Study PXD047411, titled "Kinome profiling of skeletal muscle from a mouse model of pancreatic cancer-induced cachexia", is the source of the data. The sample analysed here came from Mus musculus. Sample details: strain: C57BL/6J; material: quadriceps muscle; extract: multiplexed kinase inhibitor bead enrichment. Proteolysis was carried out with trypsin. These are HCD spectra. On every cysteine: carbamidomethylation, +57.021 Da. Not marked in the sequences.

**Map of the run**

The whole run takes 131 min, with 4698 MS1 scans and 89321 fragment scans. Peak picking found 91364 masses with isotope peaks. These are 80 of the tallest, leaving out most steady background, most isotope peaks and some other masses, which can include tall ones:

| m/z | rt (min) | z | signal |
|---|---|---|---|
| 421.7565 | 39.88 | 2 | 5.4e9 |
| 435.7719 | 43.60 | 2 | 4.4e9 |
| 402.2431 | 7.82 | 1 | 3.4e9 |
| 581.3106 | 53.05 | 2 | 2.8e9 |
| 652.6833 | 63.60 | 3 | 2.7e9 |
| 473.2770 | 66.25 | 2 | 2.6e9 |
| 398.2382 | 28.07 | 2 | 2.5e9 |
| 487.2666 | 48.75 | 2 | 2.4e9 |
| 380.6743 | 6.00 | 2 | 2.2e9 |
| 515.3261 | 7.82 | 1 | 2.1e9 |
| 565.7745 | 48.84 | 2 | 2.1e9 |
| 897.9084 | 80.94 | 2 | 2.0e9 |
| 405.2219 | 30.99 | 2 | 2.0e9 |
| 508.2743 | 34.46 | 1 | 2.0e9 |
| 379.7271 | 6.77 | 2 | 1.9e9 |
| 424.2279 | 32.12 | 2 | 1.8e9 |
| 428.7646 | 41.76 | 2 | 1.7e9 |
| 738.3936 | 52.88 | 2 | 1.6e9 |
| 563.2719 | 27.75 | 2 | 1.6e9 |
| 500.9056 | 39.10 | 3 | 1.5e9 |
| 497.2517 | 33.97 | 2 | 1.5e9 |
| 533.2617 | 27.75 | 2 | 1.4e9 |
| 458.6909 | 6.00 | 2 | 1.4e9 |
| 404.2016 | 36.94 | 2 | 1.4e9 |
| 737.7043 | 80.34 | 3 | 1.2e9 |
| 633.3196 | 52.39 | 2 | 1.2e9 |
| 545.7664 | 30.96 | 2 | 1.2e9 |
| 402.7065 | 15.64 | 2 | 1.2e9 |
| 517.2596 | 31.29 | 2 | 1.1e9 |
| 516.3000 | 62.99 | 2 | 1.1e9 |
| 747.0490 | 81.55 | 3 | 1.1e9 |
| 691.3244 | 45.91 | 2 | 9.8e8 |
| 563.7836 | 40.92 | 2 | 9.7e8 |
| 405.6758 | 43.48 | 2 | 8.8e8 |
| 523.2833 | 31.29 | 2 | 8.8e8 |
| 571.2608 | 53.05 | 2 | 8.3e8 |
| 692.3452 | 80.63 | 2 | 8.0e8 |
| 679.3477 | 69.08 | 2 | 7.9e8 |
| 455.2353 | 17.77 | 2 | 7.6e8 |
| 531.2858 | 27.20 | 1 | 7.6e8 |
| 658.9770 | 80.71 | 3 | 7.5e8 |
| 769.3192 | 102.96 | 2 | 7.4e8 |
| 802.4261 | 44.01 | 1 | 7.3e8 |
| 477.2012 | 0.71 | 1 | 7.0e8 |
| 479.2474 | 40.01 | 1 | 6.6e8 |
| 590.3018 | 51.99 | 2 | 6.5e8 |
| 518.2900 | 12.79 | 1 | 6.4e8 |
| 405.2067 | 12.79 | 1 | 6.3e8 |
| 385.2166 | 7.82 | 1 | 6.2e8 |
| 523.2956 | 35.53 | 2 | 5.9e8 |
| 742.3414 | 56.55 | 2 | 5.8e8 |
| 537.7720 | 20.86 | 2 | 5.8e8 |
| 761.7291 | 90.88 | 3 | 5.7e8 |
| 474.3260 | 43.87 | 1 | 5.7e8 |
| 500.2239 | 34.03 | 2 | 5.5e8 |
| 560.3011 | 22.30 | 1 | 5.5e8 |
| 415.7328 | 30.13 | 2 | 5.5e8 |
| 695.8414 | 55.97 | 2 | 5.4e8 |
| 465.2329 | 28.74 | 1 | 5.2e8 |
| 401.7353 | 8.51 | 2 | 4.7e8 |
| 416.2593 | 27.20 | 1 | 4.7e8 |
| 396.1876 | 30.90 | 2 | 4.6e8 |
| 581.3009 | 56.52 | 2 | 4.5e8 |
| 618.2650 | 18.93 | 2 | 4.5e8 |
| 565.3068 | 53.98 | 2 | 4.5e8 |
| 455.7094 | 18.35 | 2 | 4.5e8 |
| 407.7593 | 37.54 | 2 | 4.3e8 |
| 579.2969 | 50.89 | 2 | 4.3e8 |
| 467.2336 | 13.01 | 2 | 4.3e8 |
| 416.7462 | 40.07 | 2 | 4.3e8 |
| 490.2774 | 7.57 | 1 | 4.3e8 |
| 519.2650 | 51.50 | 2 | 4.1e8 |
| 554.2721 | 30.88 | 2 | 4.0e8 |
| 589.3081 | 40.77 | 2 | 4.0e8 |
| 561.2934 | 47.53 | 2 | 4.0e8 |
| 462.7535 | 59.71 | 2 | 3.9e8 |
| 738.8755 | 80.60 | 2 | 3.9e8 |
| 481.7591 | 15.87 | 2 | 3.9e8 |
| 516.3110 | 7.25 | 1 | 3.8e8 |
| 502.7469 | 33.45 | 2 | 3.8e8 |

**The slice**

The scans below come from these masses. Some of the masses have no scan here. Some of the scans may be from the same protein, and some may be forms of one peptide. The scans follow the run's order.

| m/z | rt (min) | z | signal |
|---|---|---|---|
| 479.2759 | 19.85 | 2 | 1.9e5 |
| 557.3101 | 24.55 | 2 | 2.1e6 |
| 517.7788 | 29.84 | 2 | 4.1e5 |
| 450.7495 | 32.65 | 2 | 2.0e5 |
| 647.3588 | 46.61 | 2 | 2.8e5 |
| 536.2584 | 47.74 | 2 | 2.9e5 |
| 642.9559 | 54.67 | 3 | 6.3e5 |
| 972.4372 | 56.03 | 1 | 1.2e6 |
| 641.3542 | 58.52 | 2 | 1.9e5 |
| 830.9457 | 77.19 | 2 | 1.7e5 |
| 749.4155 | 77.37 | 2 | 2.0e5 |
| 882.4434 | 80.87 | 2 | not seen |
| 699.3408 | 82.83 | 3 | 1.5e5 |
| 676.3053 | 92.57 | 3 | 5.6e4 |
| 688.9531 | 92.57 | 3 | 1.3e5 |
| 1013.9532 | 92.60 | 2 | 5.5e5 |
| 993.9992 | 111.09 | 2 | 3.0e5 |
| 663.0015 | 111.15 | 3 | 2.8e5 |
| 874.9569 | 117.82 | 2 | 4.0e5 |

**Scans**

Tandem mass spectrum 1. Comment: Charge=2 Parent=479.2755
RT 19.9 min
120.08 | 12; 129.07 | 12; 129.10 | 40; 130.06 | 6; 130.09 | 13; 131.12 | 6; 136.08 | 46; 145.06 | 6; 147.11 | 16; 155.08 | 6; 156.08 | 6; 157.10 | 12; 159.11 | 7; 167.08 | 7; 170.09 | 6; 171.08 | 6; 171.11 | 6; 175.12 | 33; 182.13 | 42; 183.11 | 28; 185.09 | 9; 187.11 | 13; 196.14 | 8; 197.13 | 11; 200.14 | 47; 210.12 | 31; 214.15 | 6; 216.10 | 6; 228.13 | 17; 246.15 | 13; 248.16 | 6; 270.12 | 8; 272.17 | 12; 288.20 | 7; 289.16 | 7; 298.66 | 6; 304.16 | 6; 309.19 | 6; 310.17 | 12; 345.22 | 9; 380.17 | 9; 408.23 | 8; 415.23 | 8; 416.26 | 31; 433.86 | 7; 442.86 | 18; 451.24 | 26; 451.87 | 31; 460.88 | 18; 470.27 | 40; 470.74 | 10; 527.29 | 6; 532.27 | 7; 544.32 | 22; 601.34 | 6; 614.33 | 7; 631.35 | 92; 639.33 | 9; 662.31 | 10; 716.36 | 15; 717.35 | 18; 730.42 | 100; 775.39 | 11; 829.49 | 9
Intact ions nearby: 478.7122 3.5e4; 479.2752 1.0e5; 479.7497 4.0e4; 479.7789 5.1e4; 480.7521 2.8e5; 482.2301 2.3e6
Assignment: QVVSQAVAR (0.99)
Fragment annotation:
120.08 | 12 <?>; 129.07 | 12 <?>; 129.10 | 40 <?>; 130.06 | 6 <?>; 130.09 | 13 <?>; 131.12 | 6 <?>; 136.08 | 46 <?>; 145.06 | 6 <?>; 147.11 | 16 <?>; 155.08 | 6 <?>; 156.08 | 6 <?>; 157.10 | 12 <?>; 159.11 | 7 <int VS-CO>; 167.08 | 7 <?>; 170.09 | 6 <?>; 171.08 | 6 <?>; 171.11 | 6 <int AV>; 175.12 | 33 <y1>; 182.13 | 42 <?>; 183.11 | 28 <?>; 185.09 | 9 <?>; 187.11 | 13 <int VS>; 196.14 | 8 <?>; 197.13 | 11 <?>; 200.14 | 47 <a2>; 210.12 | 31 <b2-H2O>; 214.15 | 6 <?>; 216.10 | 6 <int SQ>; 228.13 | 17 <b2>; 246.15 | 13 <y2>; 248.16 | 6 <?>; 270.12 | 8 <?>; 272.17 | 12 <?>; 288.20 | 7 <?>; 289.16 | 7 <?>; 298.66 | 6 <?>; 304.16 | 6 <?>; 309.19 | 6 <b3-H2O>; 310.17 | 12 <b3-NH3>; 345.22 | 9 <y3>; 380.17 | 9 <?>; 408.23 | 8 <?>; 415.23 | 8 <?>; 416.26 | 31 <y4>; 433.86 | 7 <?>; 442.86 | 18 <?>; 451.24 | 26 <?>; 451.87 | 31 <?>; 460.88 | 18 <?>; 470.27 | 40 <precursor-H2O^2>; 470.74 | 10 <?>; 527.29 | 6 <y5-NH3>; 532.27 | 7 <?>; 544.32 | 22 <y5>; 601.34 | 6 <?>; 614.33 | 7 <y6-NH3>; 631.35 | 92 <y6>; 639.33 | 9 <?>; 662.31 | 10 <?>; 716.36 | 15 <?>; 717.35 | 18 <?>; 730.42 | 100 <y7>; 775.39 | 11 <?>; 829.49 | 9 <y8>

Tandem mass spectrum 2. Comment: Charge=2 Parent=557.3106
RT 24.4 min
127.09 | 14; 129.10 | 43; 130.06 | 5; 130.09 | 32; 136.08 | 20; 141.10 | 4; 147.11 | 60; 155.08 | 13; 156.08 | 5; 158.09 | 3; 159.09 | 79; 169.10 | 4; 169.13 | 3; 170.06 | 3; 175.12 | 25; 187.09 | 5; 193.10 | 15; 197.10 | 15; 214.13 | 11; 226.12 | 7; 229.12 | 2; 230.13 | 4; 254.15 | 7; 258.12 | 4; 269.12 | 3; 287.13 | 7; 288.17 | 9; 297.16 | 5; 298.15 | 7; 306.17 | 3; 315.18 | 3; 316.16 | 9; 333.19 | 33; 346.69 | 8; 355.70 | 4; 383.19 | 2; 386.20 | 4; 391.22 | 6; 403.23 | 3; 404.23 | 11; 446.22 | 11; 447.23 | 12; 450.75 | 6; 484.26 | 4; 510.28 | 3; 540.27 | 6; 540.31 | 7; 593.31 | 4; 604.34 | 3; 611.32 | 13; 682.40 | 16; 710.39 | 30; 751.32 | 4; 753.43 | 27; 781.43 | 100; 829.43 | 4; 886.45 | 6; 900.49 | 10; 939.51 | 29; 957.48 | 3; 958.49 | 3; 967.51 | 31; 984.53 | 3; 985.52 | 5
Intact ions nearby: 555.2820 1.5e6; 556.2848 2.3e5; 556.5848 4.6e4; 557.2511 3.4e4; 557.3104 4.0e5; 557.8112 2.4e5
Assignment: GRPQATVAWK (0.99)
Fragment annotation:
127.09 | 14 <?>; 129.10 | 43 <y1-H2O>; 130.06 | 5 <?>; 130.09 | 32 <y1-NH3>; 136.08 | 20 <?>; 141.10 | 4 <?>; 147.11 | 60 <y1>; 155.08 | 13 <?>; 156.08 | 5 <?>; 158.09 | 3 <?>; 159.09 | 79 <W immonium>; 169.10 | 4 <?>; 169.13 | 3 <?>; 170.06 | 3 <?>; 175.12 | 25 <?>; 187.09 | 5 <?>; 193.10 | 15 <?>; 197.10 | 15 <b2-NH3>; 214.13 | 11 <b2>; 226.12 | 7 <int PQ>; 229.12 | 2 <?>; 230.13 | 4 <int AW-CO>; 254.15 | 7 <?>; 258.12 | 4 <int AW>; 269.12 | 3 <?>; 287.13 | 7 <?>; 288.17 | 9 <?>; 297.16 | 5 <b6-H2O^2>; 298.15 | 7 <?>; 306.17 | 3 <b6^2>; 315.18 | 3 <y2-H2O>; 316.16 | 9 <y2-NH3>; 333.19 | 33 <y2>; 346.69 | 8 <b7-H2O^2>; 355.70 | 4 <b7^2>; 383.19 | 2 <?>; 386.20 | 4 <?>; 391.22 | 6 <b8^2>; 403.23 | 3 <?>; 404.23 | 11 <y3>; 446.22 | 11 <?>; 447.23 | 12 <?>; 450.75 | 6 <y8^2>; 484.26 | 4 <b9^2>; 510.28 | 3 <b5>; 540.27 | 6 <?>; 540.31 | 7 <?>; 593.31 | 4 <b6-H2O>; 604.34 | 3 <?>; 611.32 | 13 <b6>; 682.40 | 16 <a7>; 710.39 | 30 <b7>; 751.32 | 4 <?>; 753.43 | 27 <a8>; 781.43 | 100 <b8>; 829.43 | 4 <?>; 886.45 | 6 <?>; 900.49 | 10 <y8>; 939.51 | 29 <a9>; 957.48 | 3 <?>; 958.49 | 3 <?>; 967.51 | 31 <b9>; 984.53 | 3 <?>; 985.52 | 5 <?>

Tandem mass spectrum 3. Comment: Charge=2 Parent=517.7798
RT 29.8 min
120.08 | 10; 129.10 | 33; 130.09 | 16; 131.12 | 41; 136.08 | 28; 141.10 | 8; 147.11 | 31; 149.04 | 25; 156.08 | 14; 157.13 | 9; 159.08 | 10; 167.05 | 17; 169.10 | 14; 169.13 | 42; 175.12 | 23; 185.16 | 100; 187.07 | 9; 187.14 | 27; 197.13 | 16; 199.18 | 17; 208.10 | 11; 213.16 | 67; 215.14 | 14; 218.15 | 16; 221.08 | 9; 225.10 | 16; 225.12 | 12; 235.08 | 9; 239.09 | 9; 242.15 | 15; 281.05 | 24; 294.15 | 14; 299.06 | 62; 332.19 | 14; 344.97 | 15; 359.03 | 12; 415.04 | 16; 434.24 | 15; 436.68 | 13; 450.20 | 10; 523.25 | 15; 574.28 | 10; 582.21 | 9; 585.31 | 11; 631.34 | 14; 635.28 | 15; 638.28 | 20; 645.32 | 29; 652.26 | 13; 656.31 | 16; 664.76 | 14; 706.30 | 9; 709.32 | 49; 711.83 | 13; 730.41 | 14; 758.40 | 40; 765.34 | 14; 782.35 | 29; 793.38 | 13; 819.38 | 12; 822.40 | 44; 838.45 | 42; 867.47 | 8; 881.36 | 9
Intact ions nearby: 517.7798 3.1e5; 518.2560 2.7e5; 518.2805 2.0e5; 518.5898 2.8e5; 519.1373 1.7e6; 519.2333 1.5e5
Assignment: VLIADTQM(+15.99)K (0.99)
Fragment annotation:
120.08 | 10 <?>; 129.10 | 33 <y1-H2O>; 130.09 | 16 <y1-NH3>; 131.12 | 41 <?>; 136.08 | 28 <?>; 141.10 | 8 <?>; 147.11 | 31 <y1>; 149.04 | 25 <?>; 156.08 | 14 <?>; 157.13 | 9 <?>; 159.08 | 10 <?>; 167.05 | 17 <?>; 169.10 | 14 <?>; 169.13 | 42 <?>; 175.12 | 23 <?>; 185.16 | 100 <a2>; 187.07 | 9 <?>; 187.14 | 27 <?>; 197.13 | 16 <?>; 199.18 | 17 <?>; 208.10 | 11 <?>; 213.16 | 67 <b2>; 215.14 | 14 <?>; 218.15 | 16 <?>; 221.08 | 9 <?>; 225.10 | 16 <?>; 225.12 | 12 <?>; 235.08 | 9 <?>; 239.09 | 9 <?>; 242.15 | 15 <?>; 281.05 | 24 <?>; 294.15 | 14 <y2>; 299.06 | 62 <?>; 332.19 | 14 <?>; 344.97 | 15 <?>; 359.03 | 12 <?>; 415.04 | 16 <?>; 434.24 | 15 <?>; 436.68 | 13 <?>; 450.20 | 10 <?>; 523.25 | 15 <y4>; 574.28 | 10 <y5-CH4SO>; 582.21 | 9 <?>; 585.31 | 11 <?>; 631.34 | 14 <?>; 635.28 | 15 <?>; 638.28 | 20 <y5>; 645.32 | 29 <y6-CH4SO>; 652.26 | 13 <?>; 656.31 | 16 <?>; 664.76 | 14 <?>; 706.30 | 9 <?>; 709.32 | 49 <y6>; 711.83 | 13 <?>; 730.41 | 14 <?>; 758.40 | 40 <y7-CH4SO>; 765.34 | 14 <?>; 782.35 | 29 <?>; 793.38 | 13 <?>; 819.38 | 12 <?>; 822.40 | 44 <y7>; 838.45 | 42 <?>; 867.47 | 8 <?>; 881.36 | 9 <?>

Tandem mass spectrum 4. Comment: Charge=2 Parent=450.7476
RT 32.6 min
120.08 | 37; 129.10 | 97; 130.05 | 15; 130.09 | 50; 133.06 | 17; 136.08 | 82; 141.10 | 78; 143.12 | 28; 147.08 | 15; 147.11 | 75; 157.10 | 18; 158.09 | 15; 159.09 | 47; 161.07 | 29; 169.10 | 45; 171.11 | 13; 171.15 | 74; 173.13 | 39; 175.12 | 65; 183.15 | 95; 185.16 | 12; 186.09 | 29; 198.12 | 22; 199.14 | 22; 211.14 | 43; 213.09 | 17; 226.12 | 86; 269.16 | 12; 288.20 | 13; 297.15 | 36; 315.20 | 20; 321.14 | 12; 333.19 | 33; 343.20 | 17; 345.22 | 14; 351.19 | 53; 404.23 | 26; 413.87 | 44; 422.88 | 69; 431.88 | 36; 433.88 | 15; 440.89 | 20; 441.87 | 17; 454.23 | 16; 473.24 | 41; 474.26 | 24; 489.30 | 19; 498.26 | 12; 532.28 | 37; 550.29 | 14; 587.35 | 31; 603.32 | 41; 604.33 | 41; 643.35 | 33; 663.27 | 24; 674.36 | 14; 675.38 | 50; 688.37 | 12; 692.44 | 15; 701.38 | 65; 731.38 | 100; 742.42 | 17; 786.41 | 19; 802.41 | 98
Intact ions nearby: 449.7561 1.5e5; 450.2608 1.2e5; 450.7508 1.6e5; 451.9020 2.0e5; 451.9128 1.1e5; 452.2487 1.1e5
Relative to scan 2, the neutral mass is about 213.13 Da lighter. Recurring here: scan 2's y1, y2 and y3. Shifted by that mass: that scan's b5 to 297.15 (b3 here).
Assignment: PQATVAWK (0.98)
Fragment annotation:
120.08 | 37 <?>; 129.10 | 97 <y1-H2O>; 130.05 | 15 <?>; 130.09 | 50 <y1-NH3>; 133.06 | 17 <?>; 136.08 | 82 <?>; 141.10 | 78 <?>; 143.12 | 28 <?>; 147.08 | 15 <?>; 147.11 | 75 <y1>; 157.10 | 18 <?>; 158.09 | 15 <?>; 159.09 | 47 <W immonium>; 161.07 | 29 <?>; 169.10 | 45 <?>; 171.11 | 13 <?>; 171.15 | 74 <?>; 173.13 | 39 <?>; 175.12 | 65 <?>; 183.15 | 95 <?>; 185.16 | 12 <?>; 186.09 | 29 <?>; 198.12 | 22 <a2>; 199.14 | 22 <?>; 211.14 | 43 <?>; 213.09 | 17 <?>; 226.12 | 86 <b2>; 269.16 | 12 <a3>; 288.20 | 13 <?>; 297.15 | 36 <b3>; 315.20 | 20 <?>; 321.14 | 12 <?>; 333.19 | 33 <y2>; 343.20 | 17 <int ATVA>; 345.22 | 14 <?>; 351.19 | 53 <?>; 404.23 | 26 <y3>; 413.87 | 44 <?>; 422.88 | 69 <?>; 431.88 | 36 <?>; 433.88 | 15 <?>; 440.89 | 20 <?>; 441.87 | 17 <?>; 454.23 | 16 <?>; 473.24 | 41 <?>; 474.26 | 24 <?>; 489.30 | 19 <?>; 498.26 | 12 <?>; 532.28 | 37 <?>; 550.29 | 14 <b6-H2O>; 587.35 | 31 <?>; 603.32 | 41 <?>; 604.33 | 41 <?>; 643.35 | 33 <?>; 663.27 | 24 <?>; 674.36 | 14 <?>; 675.38 | 50 <y6>; 688.37 | 12 <?>; 692.44 | 15 <?>; 701.38 | 65 <?>; 731.38 | 100 <?>; 742.42 | 17 <?>; 786.41 | 19 <y7-NH3>; 802.41 | 98 <?>

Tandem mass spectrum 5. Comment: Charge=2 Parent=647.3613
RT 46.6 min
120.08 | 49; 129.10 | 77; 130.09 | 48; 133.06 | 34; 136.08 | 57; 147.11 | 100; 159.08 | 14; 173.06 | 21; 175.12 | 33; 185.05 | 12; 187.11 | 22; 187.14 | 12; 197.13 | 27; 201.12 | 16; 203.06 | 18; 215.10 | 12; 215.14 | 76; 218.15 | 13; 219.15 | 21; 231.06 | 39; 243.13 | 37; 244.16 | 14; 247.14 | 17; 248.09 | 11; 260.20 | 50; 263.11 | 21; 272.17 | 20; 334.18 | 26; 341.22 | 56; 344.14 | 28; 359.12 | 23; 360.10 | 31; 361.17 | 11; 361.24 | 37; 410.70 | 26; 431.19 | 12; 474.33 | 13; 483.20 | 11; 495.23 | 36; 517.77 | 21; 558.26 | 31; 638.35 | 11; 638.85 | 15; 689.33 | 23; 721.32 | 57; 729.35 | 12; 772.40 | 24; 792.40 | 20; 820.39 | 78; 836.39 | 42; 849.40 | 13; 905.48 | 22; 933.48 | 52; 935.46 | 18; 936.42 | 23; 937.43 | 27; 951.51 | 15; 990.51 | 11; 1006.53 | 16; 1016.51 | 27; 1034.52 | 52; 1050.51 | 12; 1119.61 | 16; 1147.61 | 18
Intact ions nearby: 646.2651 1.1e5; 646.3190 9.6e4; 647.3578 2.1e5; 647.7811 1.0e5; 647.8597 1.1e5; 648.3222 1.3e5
Assignment: RDTGQYVLTLK (0.99)
Fragment annotation:
120.08 | 49 <?>; 129.10 | 77 <y1-H2O>; 130.09 | 48 <y1-NH3>; 133.06 | 34 <?>; 136.08 | 57 <Y immonium>; 147.11 | 100 <y1>; 159.08 | 14 <?>; 173.06 | 21 <?>; 175.12 | 33 <?>; 185.05 | 12 <?>; 187.11 | 22 <?>; 187.14 | 12 <?>; 197.13 | 27 <?>; 201.12 | 16 <?>; 203.06 | 18 <?>; 215.10 | 12 <?>; 215.14 | 76 <?>; 218.15 | 13 <?>; 219.15 | 21 <?>; 231.06 | 39 <?>; 243.13 | 37 <?>; 244.16 | 14 <?>; 247.14 | 17 <?>; 248.09 | 11 <?>; 260.20 | 50 <y2>; 263.11 | 21 <?>; 272.17 | 20 <?>; 334.18 | 26 <?>; 341.22 | 56 <?>; 344.14 | 28 <?>; 359.12 | 23 <?>; 360.10 | 31 <?>; 361.17 | 11 <b6^2>; 361.24 | 37 <y3>; 410.70 | 26 <b7^2>; 431.19 | 12 <?>; 474.33 | 13 <y4>; 483.20 | 11 <?>; 495.23 | 36 <?>; 517.77 | 21 <b9^2>; 558.26 | 31 <b5>; 638.35 | 11 <precursor-H2O^2>; 638.85 | 15 <precursor-H2O^2 13C>; 689.33 | 23 <?>; 721.32 | 57 <b6>; 729.35 | 12 <?>; 772.40 | 24 <?>; 792.40 | 20 <a7>; 820.39 | 78 <b7>; 836.39 | 42 <?>; 849.40 | 13 <?>; 905.48 | 22 <a8>; 933.48 | 52 <b8>; 935.46 | 18 <?>; 936.42 | 23 <?>; 937.43 | 27 <?>; 951.51 | 15 <?>; 990.51 | 11 <?>; 1006.53 | 16 <a9>; 1016.51 | 27 <b9-H2O>; 1034.52 | 52 <b9>; 1050.51 | 12 <?>; 1119.61 | 16 <y10-H2O>; 1147.61 | 18 <b10>

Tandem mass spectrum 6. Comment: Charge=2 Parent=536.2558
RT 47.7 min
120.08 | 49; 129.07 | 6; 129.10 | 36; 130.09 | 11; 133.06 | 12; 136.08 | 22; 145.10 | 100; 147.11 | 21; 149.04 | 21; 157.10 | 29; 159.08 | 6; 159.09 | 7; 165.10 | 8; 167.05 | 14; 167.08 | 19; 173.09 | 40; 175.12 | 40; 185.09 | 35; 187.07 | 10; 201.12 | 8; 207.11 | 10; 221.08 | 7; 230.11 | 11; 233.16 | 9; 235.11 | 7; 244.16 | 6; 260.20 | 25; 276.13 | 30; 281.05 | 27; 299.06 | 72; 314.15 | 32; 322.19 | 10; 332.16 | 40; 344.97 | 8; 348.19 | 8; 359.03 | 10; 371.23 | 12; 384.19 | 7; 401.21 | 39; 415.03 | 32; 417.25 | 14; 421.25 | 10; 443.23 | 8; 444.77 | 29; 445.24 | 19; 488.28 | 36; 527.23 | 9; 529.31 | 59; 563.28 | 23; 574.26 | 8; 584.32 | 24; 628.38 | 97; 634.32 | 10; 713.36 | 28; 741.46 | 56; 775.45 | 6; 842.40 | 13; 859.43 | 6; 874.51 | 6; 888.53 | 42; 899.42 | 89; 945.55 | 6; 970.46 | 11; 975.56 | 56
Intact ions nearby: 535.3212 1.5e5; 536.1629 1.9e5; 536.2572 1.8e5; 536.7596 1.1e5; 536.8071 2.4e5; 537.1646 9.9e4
Assignment: TAGEEYVFR (0.99)
Fragment annotation:
120.08 | 49 <F immonium>; 129.07 | 6 <?>; 129.10 | 36 <?>; 130.09 | 11 <?>; 133.06 | 12 <?>; 136.08 | 22 <Y immonium>; 145.10 | 100 <a2>; 147.11 | 21 <?>; 149.04 | 21 <?>; 157.10 | 29 <?>; 159.08 | 6 <?>; 159.09 | 7 <?>; 165.10 | 8 <?>; 167.05 | 14 <?>; 167.08 | 19 <?>; 173.09 | 40 <b2>; 175.12 | 40 <y1>; 185.09 | 35 <?>; 187.07 | 10 <?>; 201.12 | 8 <?>; 207.11 | 10 <?>; 221.08 | 7 <?>; 230.11 | 11 <b3>; 233.16 | 9 <?>; 235.11 | 7 <?>; 244.16 | 6 <?>; 260.20 | 25 <?>; 276.13 | 30 <?>; 281.05 | 27 <?>; 299.06 | 72 <?>; 314.15 | 32 <?>; 322.19 | 10 <y2>; 332.16 | 40 <?>; 344.97 | 8 <?>; 348.19 | 8 <?>; 359.03 | 10 <?>; 371.23 | 12 <?>; 384.19 | 7 <?>; 401.21 | 39 <?>; 415.03 | 32 <?>; 417.25 | 14 <?>; 421.25 | 10 <y3>; 443.23 | 8 <?>; 444.77 | 29 <?>; 445.24 | 19 <?>; 488.28 | 36 <?>; 527.23 | 9 <?>; 529.31 | 59 <?>; 563.28 | 23 <?>; 574.26 | 8 <?>; 584.32 | 24 <y4>; 628.38 | 97 <?>; 634.32 | 10 <?>; 713.36 | 28 <y5>; 741.46 | 56 <?>; 775.45 | 6 <?>; 842.40 | 13 <y6>; 859.43 | 6 <?>; 874.51 | 6 <?>; 888.53 | 42 <?>; 899.42 | 89 <y7>; 945.55 | 6 <?>; 970.46 | 11 <y8>; 975.56 | 56 <?>

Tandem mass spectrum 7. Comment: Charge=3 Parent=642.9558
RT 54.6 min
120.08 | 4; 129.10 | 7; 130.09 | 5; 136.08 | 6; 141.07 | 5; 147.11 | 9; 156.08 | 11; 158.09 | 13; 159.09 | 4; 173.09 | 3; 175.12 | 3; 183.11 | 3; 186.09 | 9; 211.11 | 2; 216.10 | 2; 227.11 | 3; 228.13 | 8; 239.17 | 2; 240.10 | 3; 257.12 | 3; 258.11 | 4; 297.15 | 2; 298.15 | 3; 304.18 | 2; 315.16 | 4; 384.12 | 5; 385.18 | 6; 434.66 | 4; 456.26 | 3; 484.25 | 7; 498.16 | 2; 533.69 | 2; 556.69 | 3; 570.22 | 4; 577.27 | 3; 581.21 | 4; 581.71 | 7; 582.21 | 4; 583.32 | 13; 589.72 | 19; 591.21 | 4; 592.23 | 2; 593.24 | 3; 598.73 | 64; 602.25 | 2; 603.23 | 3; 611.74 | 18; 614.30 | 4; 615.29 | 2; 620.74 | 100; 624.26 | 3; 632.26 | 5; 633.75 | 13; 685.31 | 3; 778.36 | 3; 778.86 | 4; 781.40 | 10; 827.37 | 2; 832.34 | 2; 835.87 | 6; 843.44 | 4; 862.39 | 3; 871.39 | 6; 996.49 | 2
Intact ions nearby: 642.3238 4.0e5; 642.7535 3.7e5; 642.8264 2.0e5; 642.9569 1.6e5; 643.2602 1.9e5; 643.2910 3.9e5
Assignment: NAADSVSEPSESTGPITVK + a calcium ion in place of two protons (+37.947 Da) (site open) (0.40)
Fragment annotation:
120.08 | 4 <?>; 129.10 | 7 <y1-H2O>; 130.09 | 5 <y1-NH3>; 136.08 | 6 <?>; 141.07 | 5 <?>; 147.11 | 9 <y1>; 156.08 | 11 <?>; 158.09 | 13 <a2>; 159.09 | 4 <?>; 173.09 | 3 <?>; 175.12 | 3 <?>; 183.11 | 3 <?>; 186.09 | 9 <b2>; 211.11 | 2 <?>; 216.10 | 2 <?>; 227.11 | 3 <?>; 228.13 | 8 <?>; 239.17 | 2 <?>; 240.10 | 3 <b3-NH3>; 257.12 | 3 <b3>; 258.11 | 4 <?>; 297.15 | 2 <?>; 298.15 | 3 <?>; 304.18 | 2 <?>; 315.16 | 4 <?>; 384.12 | 5 <?>; 385.18 | 6 <?>; 434.66 | 4 <?>; 456.26 | 3 <?>; 484.25 | 7 <?>; 498.16 | 2 <?>; 533.69 | 2 <?>; 556.69 | 3 <?>; 570.22 | 4 <?>; 577.27 | 3 <y11^2>; 581.21 | 4 <?>; 581.71 | 7 <?>; 582.21 | 4 <?>; 583.32 | 13 <?>; 589.72 | 19 <?>; 591.21 | 4 <?>; 592.23 | 2 <?>; 593.24 | 3 <?>; 598.73 | 64 <?>; 602.25 | 2 <?>; 603.23 | 3 <?>; 611.74 | 18 <?>; 614.30 | 4 <?>; 615.29 | 2 <?>; 620.74 | 100 <?>; 624.26 | 3 <?>; 632.26 | 5 <?>; 633.75 | 13 <?>; 685.31 | 3 <y13^2>; 778.36 | 3 <y15^2>; 778.86 | 4 <y15^2 13C>; 781.40 | 10 <?>; 827.37 | 2 <y16-NH3^2>; 832.34 | 2 <?>; 835.87 | 6 <y16^2>; 843.44 | 4 <?>; 862.39 | 3 <y17-H2O^2>; 871.39 | 6 <?>; 996.49 | 2 <?>

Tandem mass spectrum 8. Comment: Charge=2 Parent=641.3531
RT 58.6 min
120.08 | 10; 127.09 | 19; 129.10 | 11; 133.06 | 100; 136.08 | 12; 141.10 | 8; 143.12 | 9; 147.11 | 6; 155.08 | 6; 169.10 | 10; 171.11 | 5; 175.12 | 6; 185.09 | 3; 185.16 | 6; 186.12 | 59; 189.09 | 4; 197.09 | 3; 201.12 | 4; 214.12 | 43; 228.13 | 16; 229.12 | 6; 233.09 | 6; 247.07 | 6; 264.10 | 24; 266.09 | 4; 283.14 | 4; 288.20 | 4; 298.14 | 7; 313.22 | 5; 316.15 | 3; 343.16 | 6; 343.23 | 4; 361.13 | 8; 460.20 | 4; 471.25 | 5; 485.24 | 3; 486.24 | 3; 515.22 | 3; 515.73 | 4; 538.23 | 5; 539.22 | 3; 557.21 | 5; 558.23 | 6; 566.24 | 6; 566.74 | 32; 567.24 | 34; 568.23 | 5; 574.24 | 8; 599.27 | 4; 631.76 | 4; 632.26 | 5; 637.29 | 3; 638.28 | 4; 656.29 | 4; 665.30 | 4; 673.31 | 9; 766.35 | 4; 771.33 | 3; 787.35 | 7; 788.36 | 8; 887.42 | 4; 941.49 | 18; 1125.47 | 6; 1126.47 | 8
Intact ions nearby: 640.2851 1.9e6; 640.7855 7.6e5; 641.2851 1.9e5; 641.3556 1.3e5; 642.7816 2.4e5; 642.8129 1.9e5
Assignment: GIGLPAETAEPVK (0.50)
Fragment annotation:
120.08 | 10 <?>; 127.09 | 19 <?>; 129.10 | 11 <y1-H2O>; 133.06 | 100 <?>; 136.08 | 12 <?>; 141.10 | 8 <?>; 143.12 | 9 <a2>; 147.11 | 6 <y1>; 155.08 | 6 <?>; 169.10 | 10 <?>; 171.11 | 5 <b2>; 175.12 | 6 <?>; 185.09 | 3 <?>; 185.16 | 6 <?>; 186.12 | 59 <?>; 189.09 | 4 <?>; 197.09 | 3 <?>; 201.12 | 4 <?>; 214.12 | 43 <?>; 228.13 | 16 <b3>; 229.12 | 6 <?>; 233.09 | 6 <?>; 247.07 | 6 <?>; 264.10 | 24 <?>; 266.09 | 4 <?>; 283.14 | 4 <?>; 288.20 | 4 <?>; 298.14 | 7 <?>; 313.22 | 5 <?>; 316.15 | 3 <?>; 343.16 | 6 <?>; 343.23 | 4 <y3>; 361.13 | 8 <?>; 460.20 | 4 <?>; 471.25 | 5 <y9^2>; 485.24 | 3 <?>; 486.24 | 3 <?>; 515.22 | 3 <?>; 515.73 | 4 <?>; 538.23 | 5 <?>; 539.22 | 3 <?>; 557.21 | 5 <?>; 558.23 | 6 <?>; 566.24 | 6 <?>; 566.74 | 32 <?>; 567.24 | 34 <?>; 568.23 | 5 <?>; 574.24 | 8 <?>; 599.27 | 4 <?>; 631.76 | 4 <?>; 632.26 | 5 <?>; 637.29 | 3 <?>; 638.28 | 4 <?>; 656.29 | 4 <?>; 665.30 | 4 <?>; 673.31 | 9 <?>; 766.35 | 4 <?>; 771.33 | 3 <?>; 787.35 | 7 <?>; 788.36 | 8 <?>; 887.42 | 4 <?>; 941.49 | 18 <y9>; 1125.47 | 6 <?>; 1126.47 | 8 <?>

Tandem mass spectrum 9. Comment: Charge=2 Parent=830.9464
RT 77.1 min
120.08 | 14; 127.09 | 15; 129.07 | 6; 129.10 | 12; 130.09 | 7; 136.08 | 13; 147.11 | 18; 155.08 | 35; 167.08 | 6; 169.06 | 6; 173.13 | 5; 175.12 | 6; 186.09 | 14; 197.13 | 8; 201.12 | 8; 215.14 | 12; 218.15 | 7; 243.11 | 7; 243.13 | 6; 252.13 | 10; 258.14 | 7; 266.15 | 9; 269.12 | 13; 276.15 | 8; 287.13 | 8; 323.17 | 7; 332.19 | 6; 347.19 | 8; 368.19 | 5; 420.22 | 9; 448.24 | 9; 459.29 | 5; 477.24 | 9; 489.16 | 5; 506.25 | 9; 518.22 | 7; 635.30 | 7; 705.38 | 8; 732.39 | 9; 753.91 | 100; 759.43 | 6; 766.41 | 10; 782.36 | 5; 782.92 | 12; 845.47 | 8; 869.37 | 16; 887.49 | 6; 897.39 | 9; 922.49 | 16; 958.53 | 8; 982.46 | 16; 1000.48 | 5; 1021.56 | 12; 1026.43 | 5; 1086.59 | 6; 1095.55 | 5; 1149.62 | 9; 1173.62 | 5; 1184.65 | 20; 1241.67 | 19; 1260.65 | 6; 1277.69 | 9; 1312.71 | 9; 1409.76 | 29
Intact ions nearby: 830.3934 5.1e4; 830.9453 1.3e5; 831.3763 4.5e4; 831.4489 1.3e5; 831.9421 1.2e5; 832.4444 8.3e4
Assignment: PGPPAGPLEINGLTAEK (0.99)
Fragment annotation:
120.08 | 14 <?>; 127.09 | 15 <a2>; 129.07 | 6 <int AG>; 129.10 | 12 <y1-H2O>; 130.09 | 7 <y1-NH3>; 136.08 | 13 <?>; 147.11 | 18 <y1>; 155.08 | 35 <b2>; 167.08 | 6 <?>; 169.06 | 6 <?>; 173.13 | 5 <?>; 175.12 | 6 <?>; 186.09 | 14 <?>; 197.13 | 8 <int LT-H2O>; 201.12 | 8 <?>; 215.14 | 12 <int LT>; 218.15 | 7 <?>; 243.11 | 7 <?>; 243.13 | 6 <int LE>; 252.13 | 10 <b3>; 258.14 | 7 <y2-H2O>; 266.15 | 9 <int PPA>; 269.12 | 13 <?>; 276.15 | 8 <y2>; 287.13 | 8 <?>; 323.17 | 7 <int GPPA>; 332.19 | 6 <?>; 347.19 | 8 <y3>; 368.19 | 5 <?>; 420.22 | 9 <b5>; 448.24 | 9 <y4>; 459.29 | 5 <?>; 477.24 | 9 <b6>; 489.16 | 5 <?>; 506.25 | 9 <?>; 518.22 | 7 <?>; 635.30 | 7 <?>; 705.38 | 8 <y14^2>; 732.39 | 9 <y7>; 753.91 | 100 <y15^2>; 759.43 | 6 <?>; 766.41 | 10 <?>; 782.36 | 5 <?>; 782.92 | 12 <?>; 845.47 | 8 <y8>; 869.37 | 16 <?>; 887.49 | 6 <?>; 897.39 | 9 <?>; 922.49 | 16 <?>; 958.53 | 8 <?>; 982.46 | 16 <?>; 1000.48 | 5 <?>; 1021.56 | 12 <?>; 1026.43 | 5 <?>; 1086.59 | 6 <?>; 1095.55 | 5 <?>; 1149.62 | 9 <?>; 1173.62 | 5 <?>; 1184.65 | 20 <y11>; 1241.67 | 19 <y12>; 1260.65 | 6 <?>; 1277.69 | 9 <?>; 1312.71 | 9 <y13>; 1409.76 | 29 <y14>

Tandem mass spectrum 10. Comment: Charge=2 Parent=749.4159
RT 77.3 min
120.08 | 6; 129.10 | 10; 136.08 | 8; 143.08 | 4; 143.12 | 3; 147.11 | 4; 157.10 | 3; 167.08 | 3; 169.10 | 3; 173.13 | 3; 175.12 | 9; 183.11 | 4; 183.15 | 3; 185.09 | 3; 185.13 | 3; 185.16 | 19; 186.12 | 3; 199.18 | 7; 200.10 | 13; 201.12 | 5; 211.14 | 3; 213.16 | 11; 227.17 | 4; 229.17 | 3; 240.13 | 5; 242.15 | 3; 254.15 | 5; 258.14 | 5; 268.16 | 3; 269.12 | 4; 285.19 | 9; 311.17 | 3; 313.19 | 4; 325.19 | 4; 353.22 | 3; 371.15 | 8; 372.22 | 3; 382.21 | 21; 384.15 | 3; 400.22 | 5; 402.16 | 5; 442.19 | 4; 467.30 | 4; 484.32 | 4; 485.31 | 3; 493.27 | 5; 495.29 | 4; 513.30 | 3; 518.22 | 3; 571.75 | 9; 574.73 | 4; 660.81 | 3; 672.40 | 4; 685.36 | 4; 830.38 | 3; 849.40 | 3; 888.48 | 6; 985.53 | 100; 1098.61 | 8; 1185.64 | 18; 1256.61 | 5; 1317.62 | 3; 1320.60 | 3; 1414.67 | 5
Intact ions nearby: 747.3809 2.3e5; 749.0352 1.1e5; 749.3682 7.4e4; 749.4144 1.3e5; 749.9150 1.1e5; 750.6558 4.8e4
Assignment: AAGLSLPSETSPLVR (0.99)
Fragment annotation:
120.08 | 6 <?>; 129.10 | 10 <?>; 136.08 | 8 <?>; 143.08 | 4 <b2>; 143.12 | 3 <?>; 147.11 | 4 <?>; 157.10 | 3 <int PS-CO>; 167.08 | 3 <int PS-H2O>; 169.10 | 3 <?>; 173.13 | 3 <int LS-CO>; 175.12 | 9 <y1>; 183.11 | 4 <int LS-H2O>; 183.15 | 3 <int LP-CO>; 185.09 | 3 <int PS>; 185.13 | 3 <?>; 185.16 | 19 <int LV-CO>; 186.12 | 3 <?>; 199.18 | 7 <?>; 200.10 | 13 <b3>; 201.12 | 5 <int LS>; 211.14 | 3 <int LP>; 213.16 | 11 <int LV>; 227.17 | 4 <?>; 229.17 | 3 <?>; 240.13 | 5 <int GLS-H2O>; 242.15 | 3 <int AGL>; 254.15 | 5 <?>; 258.14 | 5 <int GLS>; 268.16 | 3 <?>; 269.12 | 4 <?>; 285.19 | 9 <a4>; 311.17 | 3 <?>; 313.19 | 4 <b4>; 325.19 | 4 <?>; 353.22 | 3 <?>; 371.15 | 8 <?>; 372.22 | 3 <a5>; 382.21 | 21 <b5-H2O>; 384.15 | 3 <?>; 400.22 | 5 <b5>; 402.16 | 5 <?>; 442.19 | 4 <?>; 467.30 | 4 <y4-NH3>; 484.32 | 4 <y4>; 485.31 | 3 <a6>; 493.27 | 5 <y9^2>; 495.29 | 4 <b6-H2O>; 513.30 | 3 <b6>; 518.22 | 3 <?>; 571.75 | 9 <?>; 574.73 | 4 <?>; 660.81 | 3 <?>; 672.40 | 4 <y6>; 685.36 | 4 <?>; 830.38 | 3 <?>; 849.40 | 3 <?>; 888.48 | 6 <y8>; 985.53 | 100 <y9>; 1098.61 | 8 <y10>; 1185.64 | 18 <y11>; 1256.61 | 5 <?>; 1317.62 | 3 <?>; 1320.60 | 3 <?>; 1414.67 | 5 <?>

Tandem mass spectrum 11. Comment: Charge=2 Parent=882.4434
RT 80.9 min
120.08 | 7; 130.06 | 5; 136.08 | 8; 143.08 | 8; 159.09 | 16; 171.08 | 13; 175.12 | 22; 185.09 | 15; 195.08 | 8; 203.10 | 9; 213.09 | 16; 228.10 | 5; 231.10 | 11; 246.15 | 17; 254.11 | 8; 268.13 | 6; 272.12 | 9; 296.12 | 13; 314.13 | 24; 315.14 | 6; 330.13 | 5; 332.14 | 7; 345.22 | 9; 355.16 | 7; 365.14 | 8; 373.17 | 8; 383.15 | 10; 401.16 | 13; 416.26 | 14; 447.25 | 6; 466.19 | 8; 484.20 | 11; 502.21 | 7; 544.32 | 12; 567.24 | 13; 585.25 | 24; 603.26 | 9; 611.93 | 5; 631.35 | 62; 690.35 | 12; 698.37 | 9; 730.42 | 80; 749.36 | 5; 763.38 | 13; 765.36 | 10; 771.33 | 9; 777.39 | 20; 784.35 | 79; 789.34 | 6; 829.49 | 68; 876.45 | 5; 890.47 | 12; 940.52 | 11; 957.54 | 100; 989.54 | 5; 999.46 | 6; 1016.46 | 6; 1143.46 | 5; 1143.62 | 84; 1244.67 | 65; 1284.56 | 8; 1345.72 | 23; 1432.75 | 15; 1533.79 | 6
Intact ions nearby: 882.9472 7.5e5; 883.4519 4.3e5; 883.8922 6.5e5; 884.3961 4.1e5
Relative to scan 1, the neutral mass is about 806.34 Da heavier. Recurring here: that scan's y1, y2, y3, y4, y5, y6, y7 and y8.
Assignment: ETTSTTWQVVSQAVAR (0.99)
Fragment annotation:
120.08 | 7 <?>; 130.06 | 5 <?>; 136.08 | 8 <?>; 143.08 | 8 <?>; 159.09 | 16 <W immonium>; 171.08 | 13 <?>; 175.12 | 22 <y1>; 185.09 | 15 <?>; 195.08 | 8 <?>; 203.10 | 9 <a2>; 213.09 | 16 <b2-H2O>; 228.10 | 5 <?>; 231.10 | 11 <b2>; 246.15 | 17 <y2>; 254.11 | 8 <?>; 268.13 | 6 <?>; 272.12 | 9 <?>; 296.12 | 13 <?>; 314.13 | 24 <b3-H2O>; 315.14 | 6 <int WQ>; 330.13 | 5 <?>; 332.14 | 7 <b3>; 345.22 | 9 <y3>; 355.16 | 7 <?>; 365.14 | 8 <?>; 373.17 | 8 <?>; 383.15 | 10 <?>; 401.16 | 13 <b4-H2O>; 416.26 | 14 <y4>; 447.25 | 6 <?>; 466.19 | 8 <?>; 484.20 | 11 <?>; 502.21 | 7 <b5-H2O>; 544.32 | 12 <y5>; 567.24 | 13 <?>; 585.25 | 24 <?>; 603.26 | 9 <b6-H2O>; 611.93 | 5 <?>; 631.35 | 62 <y6>; 690.35 | 12 <?>; 698.37 | 9 <?>; 730.42 | 80 <y7>; 749.36 | 5 <?>; 763.38 | 13 <?>; 765.36 | 10 <?>; 771.33 | 9 <?>; 777.39 | 20 <?>; 784.35 | 79 <?>; 789.34 | 6 <b7-H2O>; 829.49 | 68 <y8>; 876.45 | 5 <?>; 890.47 | 12 <?>; 940.52 | 11 <y9-NH3>; 957.54 | 100 <y9>; 989.54 | 5 <?>; 999.46 | 6 <?>; 1016.46 | 6 <b9-H2O>; 1143.46 | 5 <?>; 1143.62 | 84 <y10>; 1244.67 | 65 <y11>; 1284.56 | 8 <?>; 1345.72 | 23 <y12>; 1432.75 | 15 <y13>; 1533.79 | 6 <y14>

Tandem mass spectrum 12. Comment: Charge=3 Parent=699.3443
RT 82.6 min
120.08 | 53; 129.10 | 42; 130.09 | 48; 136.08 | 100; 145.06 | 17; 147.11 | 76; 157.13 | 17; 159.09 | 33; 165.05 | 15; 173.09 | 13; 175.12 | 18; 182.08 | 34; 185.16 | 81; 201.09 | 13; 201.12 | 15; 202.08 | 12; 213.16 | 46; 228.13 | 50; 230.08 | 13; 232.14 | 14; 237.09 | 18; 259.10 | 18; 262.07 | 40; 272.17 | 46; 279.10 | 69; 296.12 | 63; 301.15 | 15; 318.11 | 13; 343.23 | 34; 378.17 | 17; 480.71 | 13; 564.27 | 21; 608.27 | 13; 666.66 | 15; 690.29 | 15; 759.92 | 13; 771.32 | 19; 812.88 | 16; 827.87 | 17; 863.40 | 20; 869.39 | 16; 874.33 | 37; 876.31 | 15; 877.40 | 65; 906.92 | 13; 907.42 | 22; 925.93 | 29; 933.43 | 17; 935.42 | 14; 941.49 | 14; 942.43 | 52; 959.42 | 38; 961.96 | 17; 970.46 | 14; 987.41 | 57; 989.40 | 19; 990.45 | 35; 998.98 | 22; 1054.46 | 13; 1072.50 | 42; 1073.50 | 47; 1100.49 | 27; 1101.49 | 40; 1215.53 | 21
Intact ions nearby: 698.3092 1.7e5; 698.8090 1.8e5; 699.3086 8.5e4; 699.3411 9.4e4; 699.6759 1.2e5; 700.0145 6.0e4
Assignment: VLASNEYGIGLPAETAEPVK plus a calcium ion in place of two protons (+37.947 Da), site not determined (0.40)
Fragment annotation:
120.08 | 53 <?>; 129.10 | 42 <y1-H2O>; 130.09 | 48 <y1-NH3>; 136.08 | 100 <Y immonium>; 145.06 | 17 <?>; 147.11 | 76 <y1>; 157.13 | 17 <?>; 159.09 | 33 <?>; 165.05 | 15 <?>; 173.09 | 13 <?>; 175.12 | 18 <?>; 182.08 | 34 <?>; 185.16 | 81 <a2>; 201.09 | 13 <?>; 201.12 | 15 <?>; 202.08 | 12 <?>; 213.16 | 46 <b2>; 228.13 | 50 <int GIG>; 230.08 | 13 <?>; 232.14 | 14 <?>; 237.09 | 18 <?>; 259.10 | 18 <?>; 262.07 | 40 <?>; 272.17 | 46 <?>; 279.10 | 69 <?>; 296.12 | 63 <?>; 301.15 | 15 <?>; 318.11 | 13 <?>; 343.23 | 34 <y3>; 378.17 | 17 <?>; 480.71 | 13 <?>; 564.27 | 21 <?>; 608.27 | 13 <?>; 666.66 | 15 <?>; 690.29 | 15 <?>; 759.92 | 13 <?>; 771.32 | 19 <?>; 812.88 | 16 <?>; 827.87 | 17 <?>; 863.40 | 20 <y16^2>; 869.39 | 16 <?>; 874.33 | 37 <?>; 876.31 | 15 <?>; 877.40 | 65 <?>; 906.92 | 13 <y17^2>; 907.42 | 22 <y17^2 13C>; 925.93 | 29 <?>; 933.43 | 17 <y18-H2O^2>; 935.42 | 14 <?>; 941.49 | 14 <y9>; 942.43 | 52 <y18^2>; 959.42 | 38 <?>; 961.96 | 17 <?>; 970.46 | 14 <?>; 987.41 | 57 <?>; 989.40 | 19 <?>; 990.45 | 35 <?>; 998.98 | 22 <y19^2>; 1054.46 | 13 <?>; 1072.50 | 42 <?>; 1073.50 | 47 <?>; 1100.49 | 27 <?>; 1101.49 | 40 <?>; 1215.53 | 21 <?>

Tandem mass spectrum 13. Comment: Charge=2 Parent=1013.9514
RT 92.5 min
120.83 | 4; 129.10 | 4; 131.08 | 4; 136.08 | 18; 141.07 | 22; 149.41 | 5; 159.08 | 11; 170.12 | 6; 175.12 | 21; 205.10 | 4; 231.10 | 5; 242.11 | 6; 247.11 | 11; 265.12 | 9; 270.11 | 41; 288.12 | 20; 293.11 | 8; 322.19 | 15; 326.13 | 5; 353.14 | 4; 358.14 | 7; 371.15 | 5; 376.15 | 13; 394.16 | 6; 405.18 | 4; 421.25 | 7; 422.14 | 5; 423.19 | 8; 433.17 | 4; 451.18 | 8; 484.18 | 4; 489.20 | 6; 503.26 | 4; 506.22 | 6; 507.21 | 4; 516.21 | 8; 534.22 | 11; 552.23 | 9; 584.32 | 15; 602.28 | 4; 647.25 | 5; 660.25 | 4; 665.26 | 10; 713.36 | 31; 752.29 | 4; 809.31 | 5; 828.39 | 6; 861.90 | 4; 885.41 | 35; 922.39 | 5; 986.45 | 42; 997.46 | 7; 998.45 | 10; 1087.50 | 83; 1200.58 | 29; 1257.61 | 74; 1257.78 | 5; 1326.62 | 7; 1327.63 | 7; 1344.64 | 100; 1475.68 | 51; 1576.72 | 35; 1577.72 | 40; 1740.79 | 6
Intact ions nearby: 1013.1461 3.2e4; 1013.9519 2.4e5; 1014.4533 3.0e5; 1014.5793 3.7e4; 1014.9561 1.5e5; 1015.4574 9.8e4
Assignment: GTEYTMSGLTTGDEYVFR (0.99)
Fragment annotation:
120.83 | 4 <?>; 129.10 | 4 <?>; 131.08 | 4 <a2>; 136.08 | 18 <Y immonium>; 141.07 | 22 <b2-H2O>; 149.41 | 5 <?>; 159.08 | 11 <b2>; 170.12 | 6 <?>; 175.12 | 21 <y1>; 205.10 | 4 <?>; 231.10 | 5 <int TE>; 242.11 | 6 <?>; 247.11 | 11 <int YT-H2O>; 265.12 | 9 <int YT>; 270.11 | 41 <b3-H2O>; 288.12 | 20 <b3>; 293.11 | 8 <int EY>; 322.19 | 15 <y2>; 326.13 | 5 <?>; 353.14 | 4 <?>; 358.14 | 7 <?>; 371.15 | 5 <?>; 376.15 | 13 <int TEY-H2O>; 394.16 | 6 <int TEY>; 405.18 | 4 <?>; 421.25 | 7 <y3>; 422.14 | 5 <?>; 423.19 | 8 <a4>; 433.17 | 4 <b4-H2O>; 451.18 | 8 <b4>; 484.18 | 4 <?>; 489.20 | 6 <?>; 503.26 | 4 <?>; 506.22 | 6 <?>; 507.21 | 4 <int DEYV>; 516.21 | 8 <?>; 534.22 | 11 <b5-H2O>; 552.23 | 9 <b5>; 584.32 | 15 <y4>; 602.28 | 4 <?>; 647.25 | 5 <?>; 660.25 | 4 <?>; 665.26 | 10 <b6-H2O>; 713.36 | 31 <y5>; 752.29 | 4 <b7-H2O>; 809.31 | 5 <b8-H2O>; 828.39 | 6 <y6>; 861.90 | 4 <?>; 885.41 | 35 <y7>; 922.39 | 5 <b9-H2O>; 986.45 | 42 <y8>; 997.46 | 7 <?>; 998.45 | 10 <?>; 1087.50 | 83 <y9>; 1200.58 | 29 <y10>; 1257.61 | 74 <y11>; 1257.78 | 5 <?>; 1326.62 | 7 <y12-H2O>; 1327.63 | 7 <y12-H2O 13C>; 1344.64 | 100 <y12>; 1475.68 | 51 <y13>; 1576.72 | 35 <y14>; 1577.72 | 40 <y14 13C>; 1740.79 | 6 <?>

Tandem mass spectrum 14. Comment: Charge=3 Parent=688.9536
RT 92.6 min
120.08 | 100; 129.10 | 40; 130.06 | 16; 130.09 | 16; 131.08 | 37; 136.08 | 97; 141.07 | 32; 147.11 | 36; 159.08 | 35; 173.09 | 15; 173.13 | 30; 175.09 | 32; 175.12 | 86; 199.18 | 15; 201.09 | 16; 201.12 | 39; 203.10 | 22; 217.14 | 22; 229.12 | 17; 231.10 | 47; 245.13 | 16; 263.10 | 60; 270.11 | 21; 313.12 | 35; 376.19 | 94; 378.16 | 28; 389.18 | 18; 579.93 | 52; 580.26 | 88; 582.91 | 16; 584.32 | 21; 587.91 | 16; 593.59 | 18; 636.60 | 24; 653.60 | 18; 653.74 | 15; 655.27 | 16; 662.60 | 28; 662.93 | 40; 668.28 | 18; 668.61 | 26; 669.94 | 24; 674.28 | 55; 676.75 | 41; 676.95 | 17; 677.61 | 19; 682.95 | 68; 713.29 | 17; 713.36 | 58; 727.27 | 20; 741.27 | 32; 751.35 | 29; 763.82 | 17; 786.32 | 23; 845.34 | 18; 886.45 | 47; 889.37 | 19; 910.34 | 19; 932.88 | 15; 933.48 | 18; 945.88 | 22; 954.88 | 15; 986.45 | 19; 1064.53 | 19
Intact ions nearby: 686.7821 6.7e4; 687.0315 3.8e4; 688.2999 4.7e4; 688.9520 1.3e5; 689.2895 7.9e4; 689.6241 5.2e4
Assignment: GTEYTMSGLTTGDEYVFR with a calcium ion in place of two protons (+37.947 Da); the site is not settled (0.40)
Fragment annotation:
120.08 | 100 <F immonium>; 129.10 | 40 <?>; 130.06 | 16 <?>; 130.09 | 16 <?>; 131.08 | 37 <a2>; 136.08 | 97 <Y immonium>; 141.07 | 32 <b2-H2O>; 147.11 | 36 <?>; 159.08 | 35 <b2>; 173.09 | 15 <?>; 173.13 | 30 <?>; 175.09 | 32 <?>; 175.12 | 86 <y1>; 199.18 | 15 <?>; 201.09 | 16 <?>; 201.12 | 39 <?>; 203.10 | 22 <?>; 217.14 | 22 <?>; 229.12 | 17 <?>; 231.10 | 47 <?>; 245.13 | 16 <?>; 263.10 | 60 <?>; 270.11 | 21 <b3-H2O>; 313.12 | 35 <?>; 376.19 | 94 <?>; 378.16 | 28 <?>; 389.18 | 18 <int MSGL>; 579.93 | 52 <?>; 580.26 | 88 <?>; 582.91 | 16 <?>; 584.32 | 21 <y4>; 587.91 | 16 <?>; 593.59 | 18 <?>; 636.60 | 24 <?>; 653.60 | 18 <?>; 653.74 | 15 <?>; 655.27 | 16 <?>; 662.60 | 28 <?>; 662.93 | 40 <?>; 668.28 | 18 <?>; 668.61 | 26 <?>; 669.94 | 24 <y17^3>; 674.28 | 55 <?>; 676.75 | 41 <?>; 676.95 | 17 <?>; 677.61 | 19 <?>; 682.95 | 68 <precursor-H2O^3>; 713.29 | 17 <?>; 713.36 | 58 <y5>; 727.27 | 20 <?>; 741.27 | 32 <?>; 751.35 | 29 <?>; 763.82 | 17 <?>; 786.32 | 23 <?>; 845.34 | 18 <?>; 886.45 | 47 <?>; 889.37 | 19 <y15^2>; 910.34 | 19 <?>; 932.88 | 15 <?>; 933.48 | 18 <?>; 945.88 | 22 <?>; 954.88 | 15 <?>; 986.45 | 19 <?>; 1064.53 | 19 <?>

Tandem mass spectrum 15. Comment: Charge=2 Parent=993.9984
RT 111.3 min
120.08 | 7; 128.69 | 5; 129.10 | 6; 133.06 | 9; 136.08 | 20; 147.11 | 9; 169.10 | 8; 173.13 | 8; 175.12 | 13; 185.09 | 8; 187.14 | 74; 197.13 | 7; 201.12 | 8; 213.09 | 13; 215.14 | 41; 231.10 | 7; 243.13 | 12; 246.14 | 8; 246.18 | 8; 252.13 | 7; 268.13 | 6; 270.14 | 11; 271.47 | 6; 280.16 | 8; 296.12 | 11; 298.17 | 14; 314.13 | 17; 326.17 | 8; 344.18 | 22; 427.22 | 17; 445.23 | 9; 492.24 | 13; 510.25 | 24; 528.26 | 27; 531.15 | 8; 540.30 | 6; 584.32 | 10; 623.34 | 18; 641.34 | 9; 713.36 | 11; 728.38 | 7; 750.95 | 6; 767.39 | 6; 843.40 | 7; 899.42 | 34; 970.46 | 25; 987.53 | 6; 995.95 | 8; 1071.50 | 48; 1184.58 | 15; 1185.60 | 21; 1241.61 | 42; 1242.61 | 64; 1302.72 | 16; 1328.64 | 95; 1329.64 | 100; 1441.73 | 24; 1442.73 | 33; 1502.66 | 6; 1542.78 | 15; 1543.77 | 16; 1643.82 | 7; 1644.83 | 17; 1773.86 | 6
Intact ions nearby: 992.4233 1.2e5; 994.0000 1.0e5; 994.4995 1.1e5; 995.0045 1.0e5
Compared with scan 6, this peptide measures about 915.49 Da heavier. Recurring here: scan 6's y1, y4, y5, y7 and y8.
Assignment: TLETTISGLTAGEEYVFR (0.99)
Fragment annotation:
120.08 | 7 <F immonium>; 128.69 | 5 <?>; 129.10 | 6 <?>; 133.06 | 9 <?>; 136.08 | 20 <Y immonium>; 147.11 | 9 <?>; 169.10 | 8 <?>; 173.13 | 8 <int IS-CO>; 175.12 | 13 <y1>; 185.09 | 8 <?>; 187.14 | 74 <a2>; 197.13 | 7 <b2-H2O>; 201.12 | 8 <int IS>; 213.09 | 13 <int ET-H2O>; 215.14 | 41 <b2>; 231.10 | 7 <int ET>; 243.13 | 12 <int LE>; 246.14 | 8 <?>; 246.18 | 8 <?>; 252.13 | 7 <?>; 268.13 | 6 <?>; 270.14 | 11 <?>; 271.47 | 6 <?>; 280.16 | 8 <?>; 296.12 | 11 <?>; 298.17 | 14 <?>; 314.13 | 17 <?>; 326.17 | 8 <b3-H2O>; 344.18 | 22 <b3>; 427.22 | 17 <b4-H2O>; 445.23 | 9 <b4>; 492.24 | 13 <?>; 510.25 | 24 <?>; 528.26 | 27 <b5-H2O>; 531.15 | 8 <?>; 540.30 | 6 <?>; 584.32 | 10 <y4>; 623.34 | 18 <?>; 641.34 | 9 <b6-H2O>; 713.36 | 11 <y5>; 728.38 | 7 <b7-H2O>; 750.95 | 6 <?>; 767.39 | 6 <?>; 843.40 | 7 <?>; 899.42 | 34 <y7>; 970.46 | 25 <y8>; 987.53 | 6 <?>; 995.95 | 8 <?>; 1071.50 | 48 <y9>; 1184.58 | 15 <y10>; 1185.60 | 21 <y10 13C>; 1241.61 | 42 <y11>; 1242.61 | 64 <y11 13C>; 1302.72 | 16 <?>; 1328.64 | 95 <y12>; 1329.64 | 100 <y12 13C>; 1441.73 | 24 <y13>; 1442.73 | 33 <y13 13C>; 1502.66 | 6 <?>; 1542.78 | 15 <y14>; 1543.77 | 16 <y14 13C>; 1643.82 | 7 <y15>; 1644.83 | 17 <?>; 1773.86 | 6 <?>

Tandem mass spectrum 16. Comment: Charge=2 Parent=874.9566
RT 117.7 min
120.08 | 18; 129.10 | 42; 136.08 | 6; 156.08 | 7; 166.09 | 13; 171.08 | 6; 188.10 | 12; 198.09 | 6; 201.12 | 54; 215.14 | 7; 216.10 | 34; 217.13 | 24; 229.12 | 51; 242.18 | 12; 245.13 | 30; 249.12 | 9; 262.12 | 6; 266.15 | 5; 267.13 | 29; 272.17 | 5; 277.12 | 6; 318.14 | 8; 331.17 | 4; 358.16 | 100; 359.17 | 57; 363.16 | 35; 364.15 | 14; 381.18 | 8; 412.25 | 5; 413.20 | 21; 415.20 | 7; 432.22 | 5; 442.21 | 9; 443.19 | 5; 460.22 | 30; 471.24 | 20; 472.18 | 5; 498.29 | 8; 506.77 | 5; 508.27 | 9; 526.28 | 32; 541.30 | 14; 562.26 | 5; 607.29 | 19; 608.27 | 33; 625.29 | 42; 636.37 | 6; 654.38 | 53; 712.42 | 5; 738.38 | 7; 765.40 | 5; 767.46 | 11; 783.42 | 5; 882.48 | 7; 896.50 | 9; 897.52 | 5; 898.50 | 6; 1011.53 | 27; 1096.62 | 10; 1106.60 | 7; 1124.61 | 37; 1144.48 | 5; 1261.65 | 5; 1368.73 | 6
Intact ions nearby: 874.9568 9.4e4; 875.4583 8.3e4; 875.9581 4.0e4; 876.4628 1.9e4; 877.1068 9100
Assignment: DIEIKPSVELPFNTF (0.99)
Fragment annotation:
120.08 | 18 <F immonium>; 129.10 | 42 <?>; 136.08 | 6 <?>; 156.08 | 7 <?>; 166.09 | 13 <y1>; 171.08 | 6 <?>; 188.10 | 12 <int NT-CO>; 198.09 | 6 <int NT-H2O>; 201.12 | 54 <a2>; 215.14 | 7 <?>; 216.10 | 34 <int NT>; 217.13 | 24 <int PF-CO>; 229.12 | 51 <b2>; 242.18 | 12 <int IK>; 245.13 | 30 <int PF>; 249.12 | 9 <y2-H2O>; 262.12 | 6 <int FN>; 266.15 | 5 <?>; 267.13 | 29 <y2>; 272.17 | 5 <?>; 277.12 | 6 <?>; 318.14 | 8 <?>; 331.17 | 4 <?>; 358.16 | 100 <b3>; 359.17 | 57 <int PFN>; 363.16 | 35 <y3-H2O>; 364.15 | 14 <y3-NH3>; 381.18 | 8 <y3>; 412.25 | 5 <int KPSV>; 413.20 | 21 <int PSVE>; 415.20 | 7 <?>; 432.22 | 5 <?>; 442.21 | 9 <?>; 443.19 | 5 <?>; 460.22 | 30 <int PFNT>; 471.24 | 20 <b4>; 472.18 | 5 <?>; 498.29 | 8 <?>; 506.77 | 5 <?>; 508.27 | 9 <?>; 526.28 | 32 <int PSVEL>; 541.30 | 14 <?>; 562.26 | 5 <?>; 607.29 | 19 <y5-H2O>; 608.27 | 33 <y5-NH3>; 625.29 | 42 <y5>; 636.37 | 6 <?>; 654.38 | 53 <?>; 712.42 | 5 <?>; 738.38 | 7 <y6>; 765.40 | 5 <b7-H2O>; 767.46 | 11 <?>; 783.42 | 5 <b7>; 882.48 | 7 <b8>; 896.50 | 9 <?>; 897.52 | 5 <?>; 898.50 | 6 <?>; 1011.53 | 27 <b9>; 1096.62 | 10 <a10>; 1106.60 | 7 <b10-H2O>; 1124.61 | 37 <b10>; 1144.48 | 5 <?>; 1261.65 | 5 <y11-NH3>; 1368.73 | 6 <b12>

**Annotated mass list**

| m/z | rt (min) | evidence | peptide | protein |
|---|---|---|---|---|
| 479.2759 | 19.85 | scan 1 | QVVSQAVAR | Ttn |
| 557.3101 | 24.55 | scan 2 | GRPQATVAWK | Ttn |
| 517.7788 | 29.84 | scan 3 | VLIADTQM(+15.99)K | Ttn |
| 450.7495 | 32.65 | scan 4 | PQATVAWK | Ttn |
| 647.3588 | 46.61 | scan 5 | RDTGQYVLTLK | Ttn |
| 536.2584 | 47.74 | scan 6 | TAGEEYVFR | Ttn |
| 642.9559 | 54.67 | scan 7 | NAADSVSEPSESTGPITVK plus a calcium ion in place of two protons (+37.947 Da), site not determined (only a guess) | Ttn, if the peptide is right |
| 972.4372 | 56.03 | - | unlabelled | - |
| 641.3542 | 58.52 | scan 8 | GIGLPAETAEPVK (only a guess) | Ttn, if the peptide is right |
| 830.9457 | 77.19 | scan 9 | PGPPAGPLEINGLTAEK | Ttn |
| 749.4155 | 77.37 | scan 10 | AAGLSLPSETSPLVR | Ttn |
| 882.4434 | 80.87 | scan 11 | ETTSTTWQVVSQAVAR | Ttn |
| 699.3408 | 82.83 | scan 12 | VLASNEYGIGLPAETAEPVK with a calcium ion in place of two protons (+37.947 Da) (unlocalised) (only a guess) | Ttn, if the peptide is right |
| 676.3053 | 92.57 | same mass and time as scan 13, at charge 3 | GTEYTMSGLTTGDEYVFR | Ttn |
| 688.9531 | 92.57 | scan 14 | GTEYTMSGLTTGDEYVFR with a calcium ion in place of two protons (+37.947 Da); the site is not settled (only a guess) | Ttn, if the peptide is right |
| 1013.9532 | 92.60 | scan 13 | GTEYTMSGLTTGDEYVFR | Ttn |
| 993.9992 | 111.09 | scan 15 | TLETTISGLTAGEEYVFR | Ttn |
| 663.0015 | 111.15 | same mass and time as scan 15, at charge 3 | TLETTISGLTAGEEYVFR | Ttn |
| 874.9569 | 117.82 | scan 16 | DIEIKPSVELPFNTF | Ttn |

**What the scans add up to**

- Scans 1, 2, 3, 4, 5, 6, 9, 10, 11, 13, 15 and 16: 12 peptides of Titin (Ttn, A2ASS6). These scans cover residues 27139-27156, 27179-27193, 27209-27218, 27317-27332, 27428-27436, 27644-27654, 27672-27688, 27851-27865 and 27928-27945 of its 35213 residues. Scans 7, 8, 12 and 14 may belong here too.